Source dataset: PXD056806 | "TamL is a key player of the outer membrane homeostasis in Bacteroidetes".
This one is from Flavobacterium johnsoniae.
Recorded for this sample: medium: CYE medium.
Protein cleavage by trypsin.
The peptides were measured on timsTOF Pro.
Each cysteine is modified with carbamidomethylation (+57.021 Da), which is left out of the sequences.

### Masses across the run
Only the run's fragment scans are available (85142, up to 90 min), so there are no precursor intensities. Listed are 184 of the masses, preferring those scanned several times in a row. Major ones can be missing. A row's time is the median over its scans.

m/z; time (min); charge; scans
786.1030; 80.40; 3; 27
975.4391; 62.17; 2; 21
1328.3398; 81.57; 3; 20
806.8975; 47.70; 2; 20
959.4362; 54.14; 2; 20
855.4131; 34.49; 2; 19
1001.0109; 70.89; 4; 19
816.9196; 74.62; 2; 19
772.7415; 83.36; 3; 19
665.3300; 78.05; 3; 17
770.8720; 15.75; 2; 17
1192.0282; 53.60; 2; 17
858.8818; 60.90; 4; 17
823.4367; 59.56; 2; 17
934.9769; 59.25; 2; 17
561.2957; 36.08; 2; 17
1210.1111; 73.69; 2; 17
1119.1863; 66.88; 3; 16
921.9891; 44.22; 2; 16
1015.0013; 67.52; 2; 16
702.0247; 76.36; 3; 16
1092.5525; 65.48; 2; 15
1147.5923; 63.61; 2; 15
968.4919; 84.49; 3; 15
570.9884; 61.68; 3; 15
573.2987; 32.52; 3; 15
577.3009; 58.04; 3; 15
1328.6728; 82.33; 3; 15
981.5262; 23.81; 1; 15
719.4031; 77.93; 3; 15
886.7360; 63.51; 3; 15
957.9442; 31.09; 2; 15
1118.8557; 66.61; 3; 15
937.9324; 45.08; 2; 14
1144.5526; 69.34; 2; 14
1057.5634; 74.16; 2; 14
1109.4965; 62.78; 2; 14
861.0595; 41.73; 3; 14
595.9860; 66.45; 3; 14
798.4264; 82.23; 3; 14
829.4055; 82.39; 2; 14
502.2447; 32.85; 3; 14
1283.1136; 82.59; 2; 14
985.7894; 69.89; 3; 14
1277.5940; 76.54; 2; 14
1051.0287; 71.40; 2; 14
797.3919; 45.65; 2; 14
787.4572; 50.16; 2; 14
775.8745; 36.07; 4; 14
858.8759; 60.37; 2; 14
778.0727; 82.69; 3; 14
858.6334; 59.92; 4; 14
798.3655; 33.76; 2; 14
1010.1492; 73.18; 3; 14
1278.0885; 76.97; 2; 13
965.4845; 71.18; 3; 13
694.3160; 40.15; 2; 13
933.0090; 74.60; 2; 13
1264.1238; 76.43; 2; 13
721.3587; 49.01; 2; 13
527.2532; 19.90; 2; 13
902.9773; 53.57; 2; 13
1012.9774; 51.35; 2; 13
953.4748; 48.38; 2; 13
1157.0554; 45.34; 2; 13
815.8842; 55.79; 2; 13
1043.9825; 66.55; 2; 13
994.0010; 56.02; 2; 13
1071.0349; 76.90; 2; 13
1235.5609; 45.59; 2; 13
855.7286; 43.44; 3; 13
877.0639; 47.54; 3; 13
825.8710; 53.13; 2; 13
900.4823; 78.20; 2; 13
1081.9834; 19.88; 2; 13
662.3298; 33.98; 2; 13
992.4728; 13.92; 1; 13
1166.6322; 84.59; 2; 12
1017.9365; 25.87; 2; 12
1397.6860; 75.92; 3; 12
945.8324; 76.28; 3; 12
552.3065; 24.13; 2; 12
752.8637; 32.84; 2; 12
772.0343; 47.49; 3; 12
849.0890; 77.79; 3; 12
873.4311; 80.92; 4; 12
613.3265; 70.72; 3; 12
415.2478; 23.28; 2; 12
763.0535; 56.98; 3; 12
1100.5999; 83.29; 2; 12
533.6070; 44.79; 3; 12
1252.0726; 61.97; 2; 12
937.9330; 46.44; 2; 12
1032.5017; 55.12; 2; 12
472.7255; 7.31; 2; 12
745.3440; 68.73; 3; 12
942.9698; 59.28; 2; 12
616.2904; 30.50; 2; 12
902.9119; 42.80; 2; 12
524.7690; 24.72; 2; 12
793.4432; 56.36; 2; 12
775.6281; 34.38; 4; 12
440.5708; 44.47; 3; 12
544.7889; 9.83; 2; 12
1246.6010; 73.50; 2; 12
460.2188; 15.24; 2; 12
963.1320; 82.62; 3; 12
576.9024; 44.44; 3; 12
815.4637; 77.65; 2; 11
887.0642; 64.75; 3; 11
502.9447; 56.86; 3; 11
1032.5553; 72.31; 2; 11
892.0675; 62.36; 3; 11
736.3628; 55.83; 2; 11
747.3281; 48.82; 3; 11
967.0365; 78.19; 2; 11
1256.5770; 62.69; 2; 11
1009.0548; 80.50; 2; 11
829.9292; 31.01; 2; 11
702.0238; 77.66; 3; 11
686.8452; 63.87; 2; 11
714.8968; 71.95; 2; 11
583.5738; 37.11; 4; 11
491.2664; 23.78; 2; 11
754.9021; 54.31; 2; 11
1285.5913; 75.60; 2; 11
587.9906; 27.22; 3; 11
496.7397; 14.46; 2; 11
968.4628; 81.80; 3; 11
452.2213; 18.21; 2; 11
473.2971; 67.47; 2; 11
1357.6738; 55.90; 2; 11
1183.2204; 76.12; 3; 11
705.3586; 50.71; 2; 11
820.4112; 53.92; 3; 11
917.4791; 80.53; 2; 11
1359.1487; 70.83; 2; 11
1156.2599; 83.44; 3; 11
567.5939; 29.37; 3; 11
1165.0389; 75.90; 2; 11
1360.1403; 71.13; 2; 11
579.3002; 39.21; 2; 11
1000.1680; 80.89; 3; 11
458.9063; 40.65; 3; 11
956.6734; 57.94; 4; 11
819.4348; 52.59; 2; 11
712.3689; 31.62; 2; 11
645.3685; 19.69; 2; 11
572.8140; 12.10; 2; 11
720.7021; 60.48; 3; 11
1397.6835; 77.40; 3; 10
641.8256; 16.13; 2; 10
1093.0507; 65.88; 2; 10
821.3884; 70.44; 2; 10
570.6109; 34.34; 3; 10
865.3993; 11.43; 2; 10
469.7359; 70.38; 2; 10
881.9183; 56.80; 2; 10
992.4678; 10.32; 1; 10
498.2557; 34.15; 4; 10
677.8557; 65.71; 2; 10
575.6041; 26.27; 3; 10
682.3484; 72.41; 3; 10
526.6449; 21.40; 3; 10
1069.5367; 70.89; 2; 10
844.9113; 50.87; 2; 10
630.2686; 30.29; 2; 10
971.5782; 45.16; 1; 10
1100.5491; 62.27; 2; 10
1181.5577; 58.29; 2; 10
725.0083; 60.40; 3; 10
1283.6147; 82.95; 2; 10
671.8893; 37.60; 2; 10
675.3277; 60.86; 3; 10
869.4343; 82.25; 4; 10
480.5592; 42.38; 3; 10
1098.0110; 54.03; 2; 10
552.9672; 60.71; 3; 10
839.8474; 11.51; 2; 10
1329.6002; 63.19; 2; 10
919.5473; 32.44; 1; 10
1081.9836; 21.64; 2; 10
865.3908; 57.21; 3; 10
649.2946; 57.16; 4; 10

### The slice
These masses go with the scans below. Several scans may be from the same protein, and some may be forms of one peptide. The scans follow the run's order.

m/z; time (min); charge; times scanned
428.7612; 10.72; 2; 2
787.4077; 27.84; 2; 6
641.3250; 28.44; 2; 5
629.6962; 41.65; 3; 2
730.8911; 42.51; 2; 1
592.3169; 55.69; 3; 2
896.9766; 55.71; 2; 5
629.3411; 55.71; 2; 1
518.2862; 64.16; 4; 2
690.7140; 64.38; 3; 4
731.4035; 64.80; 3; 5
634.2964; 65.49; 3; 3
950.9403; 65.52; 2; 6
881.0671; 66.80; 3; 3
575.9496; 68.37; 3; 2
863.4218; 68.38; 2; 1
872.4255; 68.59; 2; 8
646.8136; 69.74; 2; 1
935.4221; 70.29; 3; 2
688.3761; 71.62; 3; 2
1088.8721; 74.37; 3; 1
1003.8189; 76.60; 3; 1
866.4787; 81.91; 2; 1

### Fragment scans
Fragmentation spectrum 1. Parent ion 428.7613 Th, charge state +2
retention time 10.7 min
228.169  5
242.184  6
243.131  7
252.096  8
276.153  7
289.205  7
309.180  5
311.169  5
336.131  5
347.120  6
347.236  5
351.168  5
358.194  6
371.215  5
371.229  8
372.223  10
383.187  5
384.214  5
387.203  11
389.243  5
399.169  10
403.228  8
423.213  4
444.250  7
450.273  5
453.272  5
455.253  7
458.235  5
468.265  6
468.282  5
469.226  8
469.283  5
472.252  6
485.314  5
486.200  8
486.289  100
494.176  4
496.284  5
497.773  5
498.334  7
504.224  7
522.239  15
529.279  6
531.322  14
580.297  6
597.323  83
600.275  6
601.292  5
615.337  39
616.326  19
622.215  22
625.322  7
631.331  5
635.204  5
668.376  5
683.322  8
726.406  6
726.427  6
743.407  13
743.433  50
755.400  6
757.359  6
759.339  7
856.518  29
Matched peaks: 276.153 -> y2+ +EK | 389.243 -> y3+ +I | 486.289 -> y4+ +P | 615.337 -> y5+ +E | 743.433 -> y6+ +K | 372.223 -> y6++ | 242.184 -> b2+ +IK | 371.229 -> b3+ +E | 468.282 -> b4+ +P | 597.323 -> y5-H2O+ | 726.406 -> y6-NH3+ | 450.273 -> b4-H2O+ | 856.518 -> precursor+ | 469.226 -> int EPIE
Putative IDs:
- IKEPIEK | 0.55
Source protein: Esterase (Fjoh_0827, A5FLR2), if the peptide is right

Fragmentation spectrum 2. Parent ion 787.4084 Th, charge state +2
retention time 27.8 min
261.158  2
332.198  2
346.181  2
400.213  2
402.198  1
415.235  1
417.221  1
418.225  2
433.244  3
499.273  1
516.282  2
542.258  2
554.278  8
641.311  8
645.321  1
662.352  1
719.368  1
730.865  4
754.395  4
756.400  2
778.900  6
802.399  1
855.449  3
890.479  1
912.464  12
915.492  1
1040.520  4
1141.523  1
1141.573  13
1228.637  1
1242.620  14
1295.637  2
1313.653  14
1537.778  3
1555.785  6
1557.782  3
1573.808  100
Matched peaks: 346.181 -> y3+ +NGR | 417.221 -> y4+ +A | 554.278 -> y5+ +H | 641.311 -> y6+ +S | 754.395 -> y7+ +L | 855.449 -> y8+ +T | 912.464 -> y9+ +G | 1040.520 -> y10+ +Q | 1141.573 -> y11+ +T | 1242.620 -> y12+ +T | 1313.653 -> y13+ +A | 730.865 -> y14++ +F | 261.158 -> b2+ +IF | 332.198 -> b3+ +A | 433.244 -> b4+ +T | 662.352 -> b6+ +TQ | 719.368 -> b7+ +G | 1228.637 -> b12+ | 1295.637 -> y13-H2O+ | 415.235 -> b4-H2O+ | 516.282 -> b5-H2O+ | 645.321 -> b6-NH3+ | 802.399 -> b8-H2O+ | 915.492 -> b9-H2O+ | 778.900 -> precursor-NH3++ | 1573.808 -> precursor+ | 402.198 -> int ATTQ
Putative IDs:
- IFATTQGTLSHANGR | 0.99
Source protein: SusC-like TonB-dependent receptor (Fjoh_4559, A5FB67)

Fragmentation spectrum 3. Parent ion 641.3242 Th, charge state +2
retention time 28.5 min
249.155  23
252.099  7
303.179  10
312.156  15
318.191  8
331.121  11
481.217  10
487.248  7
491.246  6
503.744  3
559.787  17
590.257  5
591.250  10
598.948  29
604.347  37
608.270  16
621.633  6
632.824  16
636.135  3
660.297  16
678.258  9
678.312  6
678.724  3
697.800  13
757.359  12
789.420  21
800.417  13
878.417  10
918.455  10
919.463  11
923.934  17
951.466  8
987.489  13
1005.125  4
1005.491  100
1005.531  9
Matched peaks: 303.179 -> y2+ +QR | 604.347 -> y5+ +LST | 789.420 -> y7+ +NA | 918.455 -> y8+ +E | 1005.491 -> y9+ +S | 559.787 -> y10++ +I | 678.312 -> b6+ | 878.417 -> b8+ +LS | 987.489 -> y9-H2O+ | 590.257 -> b5-NH3+ | 660.297 -> b6-H2O+ | 632.824 -> precursor-NH3++ | 331.121 -> int SEN | 919.463 -> y8+ iso1
Putative IDs:
- YISENALSTQR | 0.99
Source protein: SusC-like TonB-dependent receptor (Fjoh_4559, A5FB67)

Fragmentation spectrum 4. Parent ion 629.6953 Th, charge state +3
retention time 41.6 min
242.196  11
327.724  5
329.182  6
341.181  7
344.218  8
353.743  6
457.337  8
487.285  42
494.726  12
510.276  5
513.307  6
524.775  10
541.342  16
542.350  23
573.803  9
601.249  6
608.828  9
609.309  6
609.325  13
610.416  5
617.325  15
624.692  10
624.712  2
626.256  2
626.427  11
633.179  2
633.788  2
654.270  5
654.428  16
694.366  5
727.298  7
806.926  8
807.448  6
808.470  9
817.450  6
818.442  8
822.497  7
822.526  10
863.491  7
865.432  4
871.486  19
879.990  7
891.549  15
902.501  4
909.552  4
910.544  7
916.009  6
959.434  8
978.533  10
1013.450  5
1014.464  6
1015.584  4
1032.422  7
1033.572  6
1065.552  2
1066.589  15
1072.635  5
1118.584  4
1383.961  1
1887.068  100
Matched peaks: 487.285 -> y4+ | 978.533 -> y8+ | 1065.552 -> y9+ +S | 617.325 -> y11++ +PA | 541.342 -> b5+ | 654.428 -> b6+ +L | 327.724 -> b6++ | 822.526 -> b8+ +PA | 909.552 -> b9+ +S | 1072.635 -> b10+ +Y | 806.926 -> b15++ | 524.775 -> y9-NH3++ | 1118.584 -> y10-H2O+ | 891.549 -> b9-H2O+ | 242.196 -> a2+ | 1887.068 -> precursor+ | 329.182 -> int EAK | 341.181 -> int KPD
Putative IDs:
- RITIGLPASYEAKPDKK | 0.90
Source protein: Esterase (Fjoh_0827, A5FLR2)

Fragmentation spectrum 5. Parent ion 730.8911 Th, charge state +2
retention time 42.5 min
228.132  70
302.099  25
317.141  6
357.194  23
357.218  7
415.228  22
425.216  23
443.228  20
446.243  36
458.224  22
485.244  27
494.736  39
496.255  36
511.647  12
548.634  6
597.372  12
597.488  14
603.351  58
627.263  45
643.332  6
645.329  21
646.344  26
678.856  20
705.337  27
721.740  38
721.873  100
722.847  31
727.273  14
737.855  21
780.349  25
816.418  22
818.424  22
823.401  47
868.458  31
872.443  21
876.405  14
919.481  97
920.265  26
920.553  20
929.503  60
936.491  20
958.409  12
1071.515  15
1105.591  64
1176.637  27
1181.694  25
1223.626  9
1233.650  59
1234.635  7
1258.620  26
Matched peaks: 603.351 -> y5+ | 818.424 -> y7+ +NT | 919.481 -> y8+ +T | 1105.591 -> y10+ +SV | 1176.637 -> y11+ +A | 1233.650 -> y12+ +G | 228.132 -> b2+ +NI | 443.228 -> b5+ +GAS | 643.332 -> b7+ +VT | 425.216 -> b5-H2O+ | 721.873 -> precursor-H2O++
Putative IDs:
- NIGASVTNTLTNQK | 0.99
Source protein: SusC-like TonB-dependent receptor (Fjoh_4559, A5FB67)

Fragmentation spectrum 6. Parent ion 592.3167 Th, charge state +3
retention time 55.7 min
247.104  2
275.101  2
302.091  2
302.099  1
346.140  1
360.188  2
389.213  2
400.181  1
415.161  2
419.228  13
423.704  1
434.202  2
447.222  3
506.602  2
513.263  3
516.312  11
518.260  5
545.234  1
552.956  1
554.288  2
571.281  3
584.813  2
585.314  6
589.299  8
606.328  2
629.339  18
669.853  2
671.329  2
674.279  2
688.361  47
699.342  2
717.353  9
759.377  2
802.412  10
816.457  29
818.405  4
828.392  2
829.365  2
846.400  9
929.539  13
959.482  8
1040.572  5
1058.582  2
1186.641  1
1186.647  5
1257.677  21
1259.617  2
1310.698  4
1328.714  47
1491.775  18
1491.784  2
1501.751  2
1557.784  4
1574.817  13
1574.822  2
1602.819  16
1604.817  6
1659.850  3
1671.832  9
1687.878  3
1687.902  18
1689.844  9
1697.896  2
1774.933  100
Matched peaks: 516.312 -> y4+ | 688.361 -> y6+ +GD | 816.457 -> y7+ +K | 929.539 -> y8+ +L | 1058.582 -> y9+ +E | 1186.641 -> y10+ +Q | 1257.677 -> y11+ +A | 629.339 -> y11++ | 1328.714 -> y12+ +A | 1491.784 -> y13+ +Y | 1574.817 -> y14+ +T(-h2o) | 1687.902 -> y15+ +L | 447.222 -> b4+ | 518.260 -> b5+ +A | 589.299 -> b6+ +A | 717.353 -> b7+ +Q | 846.400 -> b8+ +E | 959.482 -> b9+ +L | 1259.617 -> b12+ +KGD | 1501.751 -> b14+ +EL | 671.329 -> y6-NH3+ | 1040.572 -> y9-H2O+ | 584.813 -> y10-H2O++ | 585.314 -> y10-NH3++ | 1310.698 -> y12-H2O+ | 1557.784 -> y14-NH3+ | 571.281 -> b6-H2O+ | 699.342 -> b7-H2O+ | 828.392 -> b8-H2O+ | 829.365 -> b8-NH3+ | 419.228 -> a4+ | 818.405 -> a8+ | 1774.933 -> precursor+ | 302.099 -> int GDE | 360.188 -> int LT(-h2o)Y | 400.181 -> int AAQE | 434.202 -> int YAAQ
Putative IDs:
- SLT(-h2o)YAAQELKGDELVR | 0.75
- S(-h2o)LTYAAQELKGDELVR | 0.15
Source protein: SusC-like TonB-dependent receptor (Fjoh_4559, A5FB67)

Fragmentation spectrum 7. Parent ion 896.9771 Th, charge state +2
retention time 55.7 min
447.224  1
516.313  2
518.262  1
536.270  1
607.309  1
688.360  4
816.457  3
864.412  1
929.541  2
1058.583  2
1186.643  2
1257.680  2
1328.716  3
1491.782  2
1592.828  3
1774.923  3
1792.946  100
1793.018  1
Matched peaks: 516.313 -> y4+ | 688.360 -> y6+ +GD | 816.457 -> y7+ +K | 929.541 -> y8+ +L | 1058.583 -> y9+ +E | 1186.643 -> y10+ +Q | 1257.680 -> y11+ +A | 1328.716 -> y12+ +A | 1491.782 -> y13+ +Y | 1592.828 -> y14+ +T | 536.270 -> b5+ | 607.309 -> b6+ +A | 864.412 -> b8+ +QE | 447.224 -> b4-H2O+ | 518.262 -> b5-H2O+ | 1792.946 -> precursor+
Putative IDs:
- SLTYAAQELKGDELVR | 0.99
Source protein: SusC-like TonB-dependent receptor (Fjoh_4559, A5FB67)

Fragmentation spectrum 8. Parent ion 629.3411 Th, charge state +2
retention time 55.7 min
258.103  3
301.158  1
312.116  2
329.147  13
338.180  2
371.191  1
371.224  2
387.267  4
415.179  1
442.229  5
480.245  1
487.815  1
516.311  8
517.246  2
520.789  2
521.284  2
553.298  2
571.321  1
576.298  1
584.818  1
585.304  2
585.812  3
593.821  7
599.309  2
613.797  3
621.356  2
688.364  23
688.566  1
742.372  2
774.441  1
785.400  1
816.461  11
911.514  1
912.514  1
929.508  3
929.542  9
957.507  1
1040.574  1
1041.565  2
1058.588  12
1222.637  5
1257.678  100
Relative to scan 7, this peptide measures about 535.27 Da lighter. Shared peaks include scan 7's y4+, y6+, y7+, y8+ and y9+. Moved by the same mass: scan 7's b8+ to 329.147 (b3+ here).
Matched peaks: 387.267 -> y3+ +LVR | 516.311 -> y4+ +E | 688.364 -> y6+ +GD | 816.461 -> y7+ +K | 929.542 -> y8+ +L | 1058.588 -> y9+ +E | 593.821 -> y10++ +Q | 329.147 -> b3+ +AQE | 442.229 -> b4+ +L | 742.372 -> b7+ +KGD | 911.514 -> y8-H2O+ | 912.514 -> y8-NH3+ | 1040.574 -> y9-H2O+ | 1041.565 -> y9-NH3+ | 520.789 -> y9-H2O++ | 521.284 -> y9-NH3++ | 584.818 -> y10-H2O++ | 585.304 -> y10-NH3++ | 312.116 -> b3-NH3+ | 553.298 -> b5-NH3+ | 1257.678 -> precursor+ | 371.191 -> int QEL | 415.179 -> int GDEL
Putative IDs:
- AQELKGDELVR | 0.99
Source protein: SusC-like TonB-dependent receptor (Fjoh_4559, A5FB67)

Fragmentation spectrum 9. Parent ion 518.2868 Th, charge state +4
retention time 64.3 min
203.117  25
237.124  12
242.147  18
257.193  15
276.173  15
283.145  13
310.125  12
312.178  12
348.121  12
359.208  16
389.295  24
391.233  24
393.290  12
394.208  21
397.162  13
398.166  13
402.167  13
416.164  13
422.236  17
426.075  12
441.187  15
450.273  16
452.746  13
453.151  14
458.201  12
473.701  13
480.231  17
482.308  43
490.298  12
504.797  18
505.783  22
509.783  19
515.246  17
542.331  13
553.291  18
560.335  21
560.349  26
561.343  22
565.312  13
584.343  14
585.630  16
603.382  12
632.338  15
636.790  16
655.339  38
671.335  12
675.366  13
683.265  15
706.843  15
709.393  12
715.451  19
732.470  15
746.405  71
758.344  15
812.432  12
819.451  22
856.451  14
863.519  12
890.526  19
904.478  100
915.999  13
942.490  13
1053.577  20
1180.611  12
Matched peaks: 560.335 -> y5+ | 746.405 -> y7+ +GE | 904.478 -> y9+ +SA | 452.746 -> y9++ | 1180.611 -> y11+ +YL | 394.208 -> y11+++ | 242.147 -> b2+ +IQ | 890.526 -> b7+ | 1053.577 -> b8+ +Y | 542.331 -> y5-H2O+ | 450.273 -> b4-NH3+
Putative IDs:
- IQKPIFYYLSAGEGDIKK | 0.90
Source protein: Esterase (Fjoh_0827, A5FLR2)

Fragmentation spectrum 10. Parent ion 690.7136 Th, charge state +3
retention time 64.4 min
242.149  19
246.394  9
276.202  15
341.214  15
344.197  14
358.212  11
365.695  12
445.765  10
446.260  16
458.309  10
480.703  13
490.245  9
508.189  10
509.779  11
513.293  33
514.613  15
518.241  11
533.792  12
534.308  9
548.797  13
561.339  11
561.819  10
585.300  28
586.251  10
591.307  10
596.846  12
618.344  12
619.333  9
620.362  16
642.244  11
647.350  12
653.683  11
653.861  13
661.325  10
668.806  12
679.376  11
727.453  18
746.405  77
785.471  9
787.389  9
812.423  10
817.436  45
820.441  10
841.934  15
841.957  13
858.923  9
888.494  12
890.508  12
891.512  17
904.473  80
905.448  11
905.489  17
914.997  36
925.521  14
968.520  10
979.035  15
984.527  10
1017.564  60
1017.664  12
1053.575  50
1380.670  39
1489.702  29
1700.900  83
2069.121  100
The same neutral mass as scan 9, in a different charge state and at about the same time. Shared peaks include that scan's b2+, b7+, b8+, y7+ and y9+.
Matched peaks: 746.405 -> y7+ | 817.436 -> y8+ +A | 904.473 -> y9+ +S | 1017.564 -> y10+ +L | 1700.900 -> y15+ | 914.997 -> y16++ +K | 979.035 -> y17++ +Q | 242.149 -> b2+ +IQ | 727.453 -> b6+ | 890.508 -> b7+ +Y | 445.765 -> b7++ | 1053.575 -> b8+ +Y | 841.934 -> b15++ | 618.344 -> b10-H2O++ | 653.861 -> b11-H2O++ | 358.212 -> int PIF
Putative IDs:
- IQKPIFYYLSAGEGDIKK | 0.99
Source protein: Esterase (Fjoh_0827, A5FLR2)

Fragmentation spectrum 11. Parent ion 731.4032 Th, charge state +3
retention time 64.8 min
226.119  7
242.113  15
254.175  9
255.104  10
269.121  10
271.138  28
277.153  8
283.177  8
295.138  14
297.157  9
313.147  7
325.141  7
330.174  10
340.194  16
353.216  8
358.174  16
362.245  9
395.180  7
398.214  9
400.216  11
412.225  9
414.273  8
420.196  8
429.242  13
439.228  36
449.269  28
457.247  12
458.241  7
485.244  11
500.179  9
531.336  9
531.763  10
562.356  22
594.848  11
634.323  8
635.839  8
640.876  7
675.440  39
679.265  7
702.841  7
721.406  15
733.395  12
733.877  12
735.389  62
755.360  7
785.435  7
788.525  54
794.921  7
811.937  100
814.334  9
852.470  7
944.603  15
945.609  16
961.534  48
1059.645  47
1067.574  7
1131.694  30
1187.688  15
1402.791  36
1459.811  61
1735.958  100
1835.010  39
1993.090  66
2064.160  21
Matched peaks: 362.245 -> y3+ +SKK | 449.269 -> y4+ +S | 562.356 -> y5+ +L | 675.440 -> y6+ +L | 788.525 -> y7+ +I | 944.603 -> y9+ +GV | 1059.645 -> y10+ +N(deam) | 1187.688 -> y12+ +GA | 1402.791 -> y14+ +SQ | 1459.811 -> y15+ +G | 811.937 -> y16++ +Y | 1735.958 -> y17+ +L | 1835.010 -> y18+ +V | 961.534 -> y19++ +S | 1993.090 -> y20+ +A | 2064.160 -> y21+ +A | 271.138 -> b4+ | 358.174 -> b5+ +S | 457.247 -> b6+ +V | 733.395 -> b8+ +LY | 721.406 -> y15-H2O++ | 439.228 -> b6-H2O+ | 277.153 -> int LY | 945.609 -> y9+ iso1
Putative IDs:
- GAAASVLYGSQGAN(deam)GVILLSSKK | 0.95
Source protein: SusC-like TonB-dependent receptor (Fjoh_4559, A5FB67)

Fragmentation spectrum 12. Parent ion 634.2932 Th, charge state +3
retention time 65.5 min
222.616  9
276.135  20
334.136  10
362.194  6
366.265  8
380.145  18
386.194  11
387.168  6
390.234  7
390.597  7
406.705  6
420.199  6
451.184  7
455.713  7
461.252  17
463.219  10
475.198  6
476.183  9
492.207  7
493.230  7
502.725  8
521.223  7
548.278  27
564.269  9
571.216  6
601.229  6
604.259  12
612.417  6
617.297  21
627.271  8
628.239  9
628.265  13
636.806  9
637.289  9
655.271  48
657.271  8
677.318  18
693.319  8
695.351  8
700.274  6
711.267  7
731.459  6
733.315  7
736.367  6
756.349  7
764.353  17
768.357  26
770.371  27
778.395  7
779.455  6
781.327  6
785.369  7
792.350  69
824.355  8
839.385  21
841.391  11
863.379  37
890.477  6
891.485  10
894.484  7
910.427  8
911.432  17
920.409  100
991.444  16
Matched peaks: 461.252 -> y4+ | 548.278 -> y5+ +S | 677.318 -> y6+ +E | 792.350 -> y7+ +D | 863.379 -> y8+ +A | 920.409 -> y9+ +G | 991.444 -> y10+ +A | 276.135 -> b2+ +FQ | 492.207 -> b4+ +TD | 655.271 -> b5+ +Y | 768.357 -> b6+ +L | 839.385 -> b7+ +A | 910.427 -> b8+ +A | 222.616 -> y4-NH3++ | 627.271 -> a5+ | 380.145 -> int TDY | 463.219 -> int DYLA | 493.230 -> int TDYL
Putative IDs:
- FQTDYLAAAGADESWGAK | 0.99
Source protein: SusC-like TonB-dependent receptor (Fjoh_4559, A5FB67)

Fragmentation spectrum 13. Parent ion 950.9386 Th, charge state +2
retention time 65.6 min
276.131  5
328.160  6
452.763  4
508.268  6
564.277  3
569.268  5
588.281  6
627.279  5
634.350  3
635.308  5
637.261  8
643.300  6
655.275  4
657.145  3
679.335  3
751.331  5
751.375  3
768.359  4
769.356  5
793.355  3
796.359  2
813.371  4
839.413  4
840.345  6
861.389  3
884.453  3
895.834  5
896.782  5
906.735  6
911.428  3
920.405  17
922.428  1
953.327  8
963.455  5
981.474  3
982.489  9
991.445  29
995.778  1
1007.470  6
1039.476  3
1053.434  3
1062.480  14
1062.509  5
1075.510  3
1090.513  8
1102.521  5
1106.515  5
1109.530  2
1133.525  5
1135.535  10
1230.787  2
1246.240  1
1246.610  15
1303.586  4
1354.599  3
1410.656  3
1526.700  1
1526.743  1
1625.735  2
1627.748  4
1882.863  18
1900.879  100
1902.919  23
The same neutral mass as scan 12, at another charge and at about the same time. Shared peaks include scan 12's b2+, b5+, b6+, y9+ and y10+.
Matched peaks: 920.405 -> y9+ | 991.445 -> y10+ +A | 1062.480 -> y11+ +A | 1133.525 -> y12+ +A | 1246.610 -> y13+ +L | 1625.735 -> y16+ +TDY | 813.371 -> y16++ | 276.131 -> b2+ +FQ | 655.275 -> b5+ +TDY | 768.359 -> b6+ +L | 981.474 -> b9+ +AAA | 1109.530 -> b11+ +GA | 637.261 -> b5-H2O+ | 751.331 -> b6-NH3+ | 963.455 -> b9-H2O+ | 627.279 -> a5+ | 1900.879 -> precursor+
Putative IDs:
- FQTDYLAAAGADESWGAK | 0.90
Source protein: SusC-like TonB-dependent receptor (Fjoh_4559, A5FB67)

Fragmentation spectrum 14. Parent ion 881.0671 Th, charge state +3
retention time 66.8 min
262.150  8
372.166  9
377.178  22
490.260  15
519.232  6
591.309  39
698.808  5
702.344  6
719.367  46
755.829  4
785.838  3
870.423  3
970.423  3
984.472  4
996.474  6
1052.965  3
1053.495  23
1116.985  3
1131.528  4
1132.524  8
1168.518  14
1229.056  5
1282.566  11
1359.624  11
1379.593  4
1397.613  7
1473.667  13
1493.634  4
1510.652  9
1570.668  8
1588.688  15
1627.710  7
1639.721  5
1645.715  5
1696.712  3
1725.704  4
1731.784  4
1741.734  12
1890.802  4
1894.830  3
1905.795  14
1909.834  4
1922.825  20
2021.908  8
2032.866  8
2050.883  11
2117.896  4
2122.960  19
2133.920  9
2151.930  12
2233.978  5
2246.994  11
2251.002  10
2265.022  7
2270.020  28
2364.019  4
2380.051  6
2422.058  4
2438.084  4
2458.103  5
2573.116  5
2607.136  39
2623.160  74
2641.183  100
Matched peaks: 262.150 -> y2+ +SR | 377.178 -> y3+ +D | 490.260 -> y4+ +I | 591.309 -> y5+ +T | 719.367 -> y6+ +Q | 996.474 -> y8+ +NY | 1053.495 -> y9+ +G | 1168.518 -> y10+ +D | 1282.566 -> y11+ +N | 698.808 -> y12++ +N | 1510.652 -> y13+ +N | 755.829 -> y13++ | 2021.908 -> y17+ | 2122.960 -> y18+ +T | 2270.020 -> y19+ +F | 372.166 -> b3+ +ANW | 519.232 -> b4+ +F | 870.423 -> b7+ +TLH | 984.472 -> b8+ +N | 1131.528 -> b9+ +F | 1359.624 -> b11+ +NN | 1473.667 -> b12+ +N | 1588.688 -> b13+ +D | 1645.715 -> b14+ +G | 1922.825 -> b16+ +NY | 2050.883 -> b17+ +Q | 2151.930 -> b18+ +T | 2265.022 -> b19+ +I | 2380.051 -> b20+ +D | 702.344 -> y6-NH3+ | 1379.593 -> y12-NH3+ | 1493.634 -> y13-NH3+ | 1639.721 -> y14-H2O+ | 1890.802 -> y16-H2O+ | 1052.965 -> y18-H2O++ | 2438.084 -> y20-H2O+ | 1570.668 -> b13-H2O+ | 785.838 -> b13-H2O++ | 1627.710 -> b14-H2O+ | 1741.734 -> b15-H2O+ | 1905.795 -> b16-NH3+ | 2032.866 -> b17-H2O+ | 2133.920 -> b18-H2O+ | 2246.994 -> b19-H2O+ | 1894.830 -> a16+ | 2641.183 -> precursor+
Putative IDs:
- ANWFTLHNFNNNDGNYQTIDSR | 0.99
Source protein: SusC-like TonB-dependent receptor (Fjoh_4559, A5FB67)

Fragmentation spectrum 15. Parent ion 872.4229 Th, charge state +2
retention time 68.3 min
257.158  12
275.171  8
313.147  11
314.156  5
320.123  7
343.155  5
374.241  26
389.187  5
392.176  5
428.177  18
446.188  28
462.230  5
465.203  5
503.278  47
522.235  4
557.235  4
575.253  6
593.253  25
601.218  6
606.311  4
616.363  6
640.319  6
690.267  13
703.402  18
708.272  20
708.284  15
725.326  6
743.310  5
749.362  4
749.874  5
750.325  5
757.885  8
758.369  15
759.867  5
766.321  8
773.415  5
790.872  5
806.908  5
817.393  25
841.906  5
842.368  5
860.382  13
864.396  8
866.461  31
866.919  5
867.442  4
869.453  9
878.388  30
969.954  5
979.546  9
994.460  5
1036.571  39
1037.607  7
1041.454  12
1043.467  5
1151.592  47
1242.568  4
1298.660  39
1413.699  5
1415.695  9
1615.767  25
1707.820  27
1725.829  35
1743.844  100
Matched peaks: 275.171 -> y2+ +QK | 374.241 -> y3+ +V | 503.278 -> y4+ +E | 616.363 -> y5+ +I | 703.402 -> y6+ +S | 866.461 -> y7+ +Y | 979.546 -> y8+ +L | 1036.571 -> y9+ +G | 1151.592 -> y10+ +D | 1298.660 -> y11+ +F | 1413.699 -> y12+ +D | 757.885 -> y13++ +T | 1615.767 -> y14+ +T | 446.188 -> b5+ | 593.253 -> b6+ +F | 708.284 -> b7+ +D | 878.388 -> b9+ +GL | 1041.454 -> b10+ +Y | 749.362 -> y13-NH3++ | 313.147 -> b4-H2O+ | 428.177 -> b5-H2O+ | 575.253 -> b6-H2O+ | 690.267 -> b7-H2O+ | 860.382 -> b9-H2O+ | 1743.844 -> precursor+ | 320.123 -> int FDG
Putative IDs:
- GATTDFDGLYSIEVQK | 0.99
Source protein: SusC-like TonB-dependent receptor (Fjoh_4559, A5FB67)

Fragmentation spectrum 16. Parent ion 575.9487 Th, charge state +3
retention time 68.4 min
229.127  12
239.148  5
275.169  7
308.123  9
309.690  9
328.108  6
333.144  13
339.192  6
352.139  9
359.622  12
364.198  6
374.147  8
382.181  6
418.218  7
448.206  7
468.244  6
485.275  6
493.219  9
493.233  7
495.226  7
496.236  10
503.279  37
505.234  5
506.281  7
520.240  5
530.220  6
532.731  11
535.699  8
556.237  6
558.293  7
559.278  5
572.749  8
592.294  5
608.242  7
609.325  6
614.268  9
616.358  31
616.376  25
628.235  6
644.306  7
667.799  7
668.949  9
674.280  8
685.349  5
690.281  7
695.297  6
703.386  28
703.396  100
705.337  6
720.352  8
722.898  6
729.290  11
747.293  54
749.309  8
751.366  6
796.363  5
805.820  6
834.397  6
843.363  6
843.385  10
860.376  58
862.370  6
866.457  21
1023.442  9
Matched peaks: 275.169 -> y2+ +QK | 503.279 -> y4+ +EV | 616.358 -> y5+ +I | 703.396 -> y6+ +S | 866.457 -> y7+ +Y | 690.281 -> b7+ | 747.293 -> b8+ +G | 860.376 -> b9+ +L | 1023.442 -> b10+ +Y | 485.275 -> y4-H2O+ | 729.290 -> b8-H2O+
Putative IDs:
- GAT(-h2o)TDFDGLYSIEVQK | 0.15
- GATT(-h2o)DFDGLYSIEVQK | 0.15
- GATTD(-h2o)FDGLYSIEVQK | 0.05
- GATTDFD(-h2o)GLYSIEVQK | 0.05
Source protein: SusC-like TonB-dependent receptor (Fjoh_4559, A5FB67), if the peptide is right

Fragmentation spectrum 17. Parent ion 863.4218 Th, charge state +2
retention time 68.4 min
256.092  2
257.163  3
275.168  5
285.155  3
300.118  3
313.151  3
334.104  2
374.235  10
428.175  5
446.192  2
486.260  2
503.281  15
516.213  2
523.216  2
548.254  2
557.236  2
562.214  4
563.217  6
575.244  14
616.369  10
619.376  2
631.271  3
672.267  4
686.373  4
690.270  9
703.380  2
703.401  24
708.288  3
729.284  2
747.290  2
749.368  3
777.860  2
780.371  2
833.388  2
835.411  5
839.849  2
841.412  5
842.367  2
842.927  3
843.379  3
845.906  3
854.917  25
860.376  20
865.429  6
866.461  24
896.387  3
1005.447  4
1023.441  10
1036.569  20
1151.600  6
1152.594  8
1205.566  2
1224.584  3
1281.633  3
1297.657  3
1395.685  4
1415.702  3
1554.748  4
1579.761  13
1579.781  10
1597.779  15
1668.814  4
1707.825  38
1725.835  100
Matched peaks: 275.168 -> y2+ +QK | 374.235 -> y3+ +V | 503.281 -> y4+ +E | 616.369 -> y5+ +I | 703.401 -> y6+ +S | 866.461 -> y7+ +Y | 1036.569 -> y9+ +GL | 1151.600 -> y10+ +D | 1395.685 -> y12+ +D(-h2o)F | 1597.779 -> y14+ +TT | 1668.814 -> y15+ +A | 428.175 -> b5+ | 575.244 -> b6+ +F | 690.270 -> b7+ +D | 747.290 -> b8+ +G | 860.376 -> b9+ +L | 1023.441 -> b10+ +Y | 257.163 -> y2-H2O+ | 486.260 -> y4-NH3+ | 686.373 -> y6-NH3+ | 1281.633 -> y11-NH3+ | 1579.761 -> y14-H2O+ | 313.151 -> b4-H2O+ | 557.236 -> b6-H2O+ | 672.267 -> b7-H2O+ | 729.284 -> b8-H2O+ | 842.367 -> b9-H2O+ | 1005.447 -> b10-H2O+ | 1205.566 -> b12-H2O+ | 854.917 -> precursor-NH3++ | 1725.835 -> precursor+ | 300.118 -> int TTD(-h2o) | 1152.594 -> y10+ iso1
Putative IDs:
- GATTD(-h2o)FDGLYSIEVQK | 0.45
- GAT(-h2o)TDFDGLYSIEVQK | 0.20
- GATT(-h2o)DFDGLYSIEVQK | 0.20
Source protein: SusC-like TonB-dependent receptor (Fjoh_4559, A5FB67)

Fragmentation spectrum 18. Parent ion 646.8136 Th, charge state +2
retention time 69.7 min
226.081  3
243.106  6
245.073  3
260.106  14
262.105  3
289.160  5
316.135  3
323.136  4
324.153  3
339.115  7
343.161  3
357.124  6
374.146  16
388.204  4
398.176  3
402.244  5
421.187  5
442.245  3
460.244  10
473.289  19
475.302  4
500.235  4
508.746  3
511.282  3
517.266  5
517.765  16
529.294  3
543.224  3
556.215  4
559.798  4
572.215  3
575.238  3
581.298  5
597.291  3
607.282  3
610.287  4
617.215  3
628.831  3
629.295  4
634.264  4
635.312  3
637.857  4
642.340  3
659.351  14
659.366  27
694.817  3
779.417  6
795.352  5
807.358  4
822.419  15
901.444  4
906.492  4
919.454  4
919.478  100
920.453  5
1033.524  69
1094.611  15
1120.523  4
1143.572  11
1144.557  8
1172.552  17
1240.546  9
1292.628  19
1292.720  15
Matched peaks: 289.160 -> y2+ +NR | 402.244 -> y3+ +I | 473.289 -> y4+ +A | 659.366 -> y5+ +W | 822.419 -> y6+ +Y | 919.478 -> y7+ +P | 460.244 -> y7++ | 1033.524 -> y8+ +N | 517.266 -> y8++ | 581.298 -> y9++ +Q | 260.106 -> b2+ +MQ | 374.146 -> b3+ +N | 634.264 -> b5+ +PY | 642.340 -> y5-NH3+ | 508.746 -> y8-NH3++ | 1144.557 -> y9-NH3+ | 357.124 -> b3-NH3+ | 1292.628 -> precursor+ | 243.106 -> int QN | 421.187 -> int YWA
Putative IDs:
- MQNPYWAINR | 0.99
Source protein: SusC-like TonB-dependent receptor (Fjoh_4559, A5FB67)

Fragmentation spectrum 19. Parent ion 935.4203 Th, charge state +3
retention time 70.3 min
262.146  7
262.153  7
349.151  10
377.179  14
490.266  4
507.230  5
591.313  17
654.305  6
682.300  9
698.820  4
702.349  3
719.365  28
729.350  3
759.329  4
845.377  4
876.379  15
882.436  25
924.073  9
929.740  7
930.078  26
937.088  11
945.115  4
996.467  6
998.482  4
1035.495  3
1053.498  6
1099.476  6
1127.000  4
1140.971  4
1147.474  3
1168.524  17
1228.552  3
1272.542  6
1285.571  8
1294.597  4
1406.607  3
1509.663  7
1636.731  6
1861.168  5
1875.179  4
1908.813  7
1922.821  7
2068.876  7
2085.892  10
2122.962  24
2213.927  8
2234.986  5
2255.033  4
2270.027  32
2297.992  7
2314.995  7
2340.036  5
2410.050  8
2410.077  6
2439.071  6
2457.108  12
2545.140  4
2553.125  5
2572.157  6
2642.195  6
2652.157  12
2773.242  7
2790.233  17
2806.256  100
Against scan 14, the neutral mass is about 163.06 Da heavier. Recurring here: that scan's y5+, y6+, y8+, y9+, y10+, y12++, y18+ and y19+. Shifted by that mass: scan 14's b4+ to 682.300 (b5+ here), b9+ to 1294.597 (b10+ here), b12+ to 1636.731 (b13+ here), b16+ to 2085.892 (b17+ here), b17+ to 2213.927 (b18+ here).
Matched peaks: 262.153 -> y2+ +SR | 377.179 -> y3+ +D | 490.266 -> y4+ +I | 591.313 -> y5+ +T | 719.365 -> y6+ +Q | 882.436 -> y7+ +Y | 996.467 -> y8+ +N | 1053.498 -> y9+ +G | 1168.524 -> y10+ +D | 698.820 -> y12++ +NN | 1908.813 -> y16+ | 2122.962 -> y18+ +TL | 2270.027 -> y19+ +F | 1228.552 -> y20++ +W | 1285.571 -> y21++ +N | 349.151 -> b3+ +YAN | 682.300 -> b5+ +WF | 1294.597 -> b10+ | 1636.731 -> b13+ +NNN | 876.379 -> b14++ +D | 1922.821 -> b16+ +GN | 2085.892 -> b17+ +Y | 2213.927 -> b18+ +Q | 2314.995 -> b19+ +T | 702.349 -> y6-NH3+ | 1035.495 -> y9-H2O+ | 1127.000 -> y19-NH3++ | 2439.071 -> y20-NH3+ | 2553.125 -> y21-NH3+ | 2068.876 -> b17-NH3+ | 2297.992 -> b19-NH3+ | 2410.077 -> b20-H2O+ | 654.305 -> a5+ | 929.740 -> precursor-NH3+++
Putative IDs:
- YANWFTLHNFNNNDGNYQTIDSR | 0.99
Source protein: SusC-like TonB-dependent receptor (Fjoh_4559, A5FB67)

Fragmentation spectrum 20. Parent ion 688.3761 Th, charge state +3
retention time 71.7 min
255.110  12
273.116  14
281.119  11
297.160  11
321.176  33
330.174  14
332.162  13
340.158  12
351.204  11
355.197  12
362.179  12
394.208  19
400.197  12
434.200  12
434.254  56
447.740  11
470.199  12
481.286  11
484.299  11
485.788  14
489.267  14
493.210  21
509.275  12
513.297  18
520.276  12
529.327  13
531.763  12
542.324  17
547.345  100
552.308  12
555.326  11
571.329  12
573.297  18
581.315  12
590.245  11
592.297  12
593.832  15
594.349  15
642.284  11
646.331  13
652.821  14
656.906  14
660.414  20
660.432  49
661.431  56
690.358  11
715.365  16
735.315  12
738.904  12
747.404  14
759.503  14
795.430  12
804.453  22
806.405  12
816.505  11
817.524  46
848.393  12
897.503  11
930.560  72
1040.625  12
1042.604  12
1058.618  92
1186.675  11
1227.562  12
Relative to scan 11, this peptide measures about 129.08 Da lighter. Shifted by that mass, divided by the ion's charge: scan 11's y10+ to 930.560 (y9+ here), y12+ to 1058.618 (y11+ here), y16++ to 747.404 (y15++ here).
Matched peaks: 321.176 -> y3+ +SSK | 434.254 -> y4+ +L | 547.345 -> y5+ +L | 660.432 -> y6+ +I | 759.503 -> y7+ +V | 816.505 -> y8+ +G | 930.560 -> y9+ +N | 1058.618 -> y11+ +GA | 1186.675 -> y12+ +Q | 593.832 -> y12++ | 747.404 -> y15++ +YGS | 529.327 -> y5-H2O+ | 1040.625 -> y11-H2O+ | 795.430 -> y16-NH3++ | 340.158 -> b5-H2O+ | 552.308 -> b7-H2O+ | 715.365 -> b8-H2O+
Putative IDs:
- GAAASVLYGSQGANGVILLSSK | 0.90
Source protein: SusC-like TonB-dependent receptor (Fjoh_4559, A5FB67)

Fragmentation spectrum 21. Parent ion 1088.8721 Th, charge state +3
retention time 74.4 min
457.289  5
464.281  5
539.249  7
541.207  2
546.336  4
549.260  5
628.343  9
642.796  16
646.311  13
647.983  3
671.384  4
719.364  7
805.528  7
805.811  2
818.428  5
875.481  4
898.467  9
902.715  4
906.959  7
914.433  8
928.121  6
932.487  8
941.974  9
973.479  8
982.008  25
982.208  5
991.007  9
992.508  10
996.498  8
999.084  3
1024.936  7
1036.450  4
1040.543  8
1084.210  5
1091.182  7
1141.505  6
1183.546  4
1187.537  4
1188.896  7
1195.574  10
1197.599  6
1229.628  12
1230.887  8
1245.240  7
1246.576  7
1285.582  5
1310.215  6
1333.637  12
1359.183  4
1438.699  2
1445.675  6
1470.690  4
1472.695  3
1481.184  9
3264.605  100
Matched peaks: 549.260 -> y6+ | 646.311 -> y7+ +P | 1187.537 -> y11+ | 642.796 -> y12++ +P | 1470.690 -> y14+ +SV | 914.433 -> y17++ +PFI | 1195.574 -> y22++ | 875.481 -> b8+ | 932.487 -> b9+ +G | 719.364 -> b13++ | 991.007 -> b18++ | 982.008 -> b18-H2O++ | 3264.605 -> precursor+
Putative IDs:
- VRGTYAQVGNDIYPFISVPTNYYPNGSGSK | 0.90
Source protein: SusC-like TonB-dependent receptor (Fjoh_4559, A5FB67)

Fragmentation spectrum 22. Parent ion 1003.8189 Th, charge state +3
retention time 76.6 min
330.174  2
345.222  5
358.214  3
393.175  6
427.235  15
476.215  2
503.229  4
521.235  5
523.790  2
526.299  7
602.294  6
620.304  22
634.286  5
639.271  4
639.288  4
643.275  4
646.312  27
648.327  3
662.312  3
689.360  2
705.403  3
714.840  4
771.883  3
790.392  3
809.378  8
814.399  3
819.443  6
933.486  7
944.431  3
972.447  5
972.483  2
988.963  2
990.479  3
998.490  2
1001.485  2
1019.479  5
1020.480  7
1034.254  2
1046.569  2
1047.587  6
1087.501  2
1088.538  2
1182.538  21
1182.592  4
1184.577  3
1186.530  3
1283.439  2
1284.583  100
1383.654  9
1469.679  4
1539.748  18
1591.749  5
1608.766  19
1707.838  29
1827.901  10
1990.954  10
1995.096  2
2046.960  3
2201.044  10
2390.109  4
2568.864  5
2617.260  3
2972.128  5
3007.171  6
Matched peaks: 646.312 -> y7+ | 809.378 -> y8+ +Y | 972.447 -> y9+ +Y | 1284.583 -> y12+ +PTN | 1383.654 -> y13+ +V | 1827.901 -> y17+ | 1990.954 -> y18+ +Y | 2390.109 -> y22+ | 2617.260 -> y24+ +QV | 393.175 -> b4+ | 521.235 -> b5+ +Q | 620.304 -> b6+ +V | 1019.479 -> b10+ | 1182.538 -> b11+ +Y | 1539.748 -> b14+ +PFI | 2201.044 -> b20+ | 634.286 -> y12-NH3++ | 503.229 -> b5-H2O+ | 602.294 -> b6-H2O+ | 1608.766 -> b15-H2O+ | 1707.838 -> b16-H2O+ | 358.214 -> int PFI | 476.215 -> int PTNY
Putative IDs:
- GTYAQVGNDIYPFISVPTNYYPNGSGSK | 0.90
Source protein: SusC-like TonB-dependent receptor (Fjoh_4559, A5FB67)

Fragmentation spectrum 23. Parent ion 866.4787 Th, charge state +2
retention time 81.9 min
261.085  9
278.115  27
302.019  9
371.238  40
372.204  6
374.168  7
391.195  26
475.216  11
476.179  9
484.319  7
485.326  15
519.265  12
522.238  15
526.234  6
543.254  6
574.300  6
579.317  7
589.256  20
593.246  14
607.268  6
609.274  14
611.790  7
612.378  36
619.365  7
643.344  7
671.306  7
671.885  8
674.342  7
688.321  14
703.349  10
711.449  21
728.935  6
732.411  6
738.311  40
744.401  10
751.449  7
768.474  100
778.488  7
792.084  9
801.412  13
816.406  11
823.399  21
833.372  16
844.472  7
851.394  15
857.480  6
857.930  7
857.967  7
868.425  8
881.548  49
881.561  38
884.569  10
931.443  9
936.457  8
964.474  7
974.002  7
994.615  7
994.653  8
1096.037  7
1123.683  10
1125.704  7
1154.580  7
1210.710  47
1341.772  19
Matched peaks: 371.238 -> y3+ +PVR | 484.319 -> y4+ +I | 612.378 -> y5+ +Q | 711.449 -> y6+ +V | 768.474 -> y7+ +G | 881.561 -> y8+ +L | 994.653 -> y9+ +I | 1123.683 -> y10+ +E | 1210.710 -> y11+ +S | 1341.772 -> y12+ +M | 278.115 -> b2+ +YN | 391.195 -> b3+ +I | 522.238 -> b4+ +M | 609.274 -> b5+ +S | 738.311 -> b6+ +E | 851.394 -> b7+ +I | 964.474 -> b8+ +L | 751.449 -> y7-NH3+ | 261.085 -> b2-NH3+ | 374.168 -> b3-NH3+ | 833.372 -> b7-H2O+ | 823.399 -> a7+ | 857.480 -> precursor-H2O++ | 857.967 -> precursor-NH3++
Putative IDs:
- YNIMSEILGVQIPVR | 0.99
Source protein: Esterase (Fjoh_0827, A5FLR2)

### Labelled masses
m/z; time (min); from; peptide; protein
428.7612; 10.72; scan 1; IKEPIEK (uncertain); Esterase (A5FLR2), if the peptide is right
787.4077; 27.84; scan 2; IFATTQGTLSHANGR; SusC-like TonB-dependent receptor (A5FB67)
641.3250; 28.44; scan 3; YISENALSTQR; SusC-like TonB-dependent receptor (A5FB67)
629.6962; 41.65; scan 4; RITIGLPASYEAKPDKK; Esterase (A5FLR2)
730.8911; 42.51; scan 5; NIGASVTNTLTNQK; SusC-like TonB-dependent receptor (A5FB67)
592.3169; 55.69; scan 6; SLT(-h2o)YAAQELKGDELVR (site uncertain); SusC-like TonB-dependent receptor (A5FB67)
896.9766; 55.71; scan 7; SLTYAAQELKGDELVR; SusC-like TonB-dependent receptor (A5FB67)
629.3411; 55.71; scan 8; AQELKGDELVR; SusC-like TonB-dependent receptor (A5FB67)
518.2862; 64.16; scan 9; IQKPIFYYLSAGEGDIKK; Esterase (A5FLR2)
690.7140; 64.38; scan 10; IQKPIFYYLSAGEGDIKK; Esterase (A5FLR2)
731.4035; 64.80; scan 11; GAAASVLYGSQGAN(deam)GVILLSSKK; SusC-like TonB-dependent receptor (A5FB67)
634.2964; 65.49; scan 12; FQTDYLAAAGADESWGAK; SusC-like TonB-dependent receptor (A5FB67)
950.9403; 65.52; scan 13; FQTDYLAAAGADESWGAK; SusC-like TonB-dependent receptor (A5FB67)
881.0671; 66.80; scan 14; ANWFTLHNFNNNDGNYQTIDSR; SusC-like TonB-dependent receptor (A5FB67)
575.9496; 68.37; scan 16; GAT(-h2o)TDFDGLYSIEVQK (only a guess); SusC-like TonB-dependent receptor (A5FB67), if the peptide is right
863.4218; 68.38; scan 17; GATTD(-h2o)FDGLYSIEVQK (site uncertain); SusC-like TonB-dependent receptor (A5FB67)
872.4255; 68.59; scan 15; GATTDFDGLYSIEVQK; SusC-like TonB-dependent receptor (A5FB67)
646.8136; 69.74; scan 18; MQNPYWAINR; SusC-like TonB-dependent receptor (A5FB67)
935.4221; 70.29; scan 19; YANWFTLHNFNNNDGNYQTIDSR; SusC-like TonB-dependent receptor (A5FB67)
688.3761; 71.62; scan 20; GAAASVLYGSQGANGVILLSSK; SusC-like TonB-dependent receptor (A5FB67)
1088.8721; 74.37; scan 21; VRGTYAQVGNDIYPFISVPTNYYPNGSGSK; SusC-like TonB-dependent receptor (A5FB67)
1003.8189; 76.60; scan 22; GTYAQVGNDIYPFISVPTNYYPNGSGSK; SusC-like TonB-dependent receptor (A5FB67)
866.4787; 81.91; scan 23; YNIMSEILGVQIPVR; Esterase (A5FLR2)

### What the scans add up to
- Scans 2, 3, 5, 6, 7, 8, 11, 12, 13, 14, 15, 17, 18, 19, 20, 21 and 22: 14 peptides of SusC-like TonB-dependent receptor (Fjoh_4559, A5FB67). These scans cover residues 49-64, 116-131, 227-249, 274-291, 425-434, 477-502, 523-536, 549-571 and 637-666 of its 1010 residues. Scan 16 may belong here too.
- Scans 4, 9, 10 and 23: 3 peptides of Esterase (Fjoh_0827, A5FLR2). These scans cover residues 38-54, 189-206 and 284-298 of its 388 residues. Scan 1 may belong here too.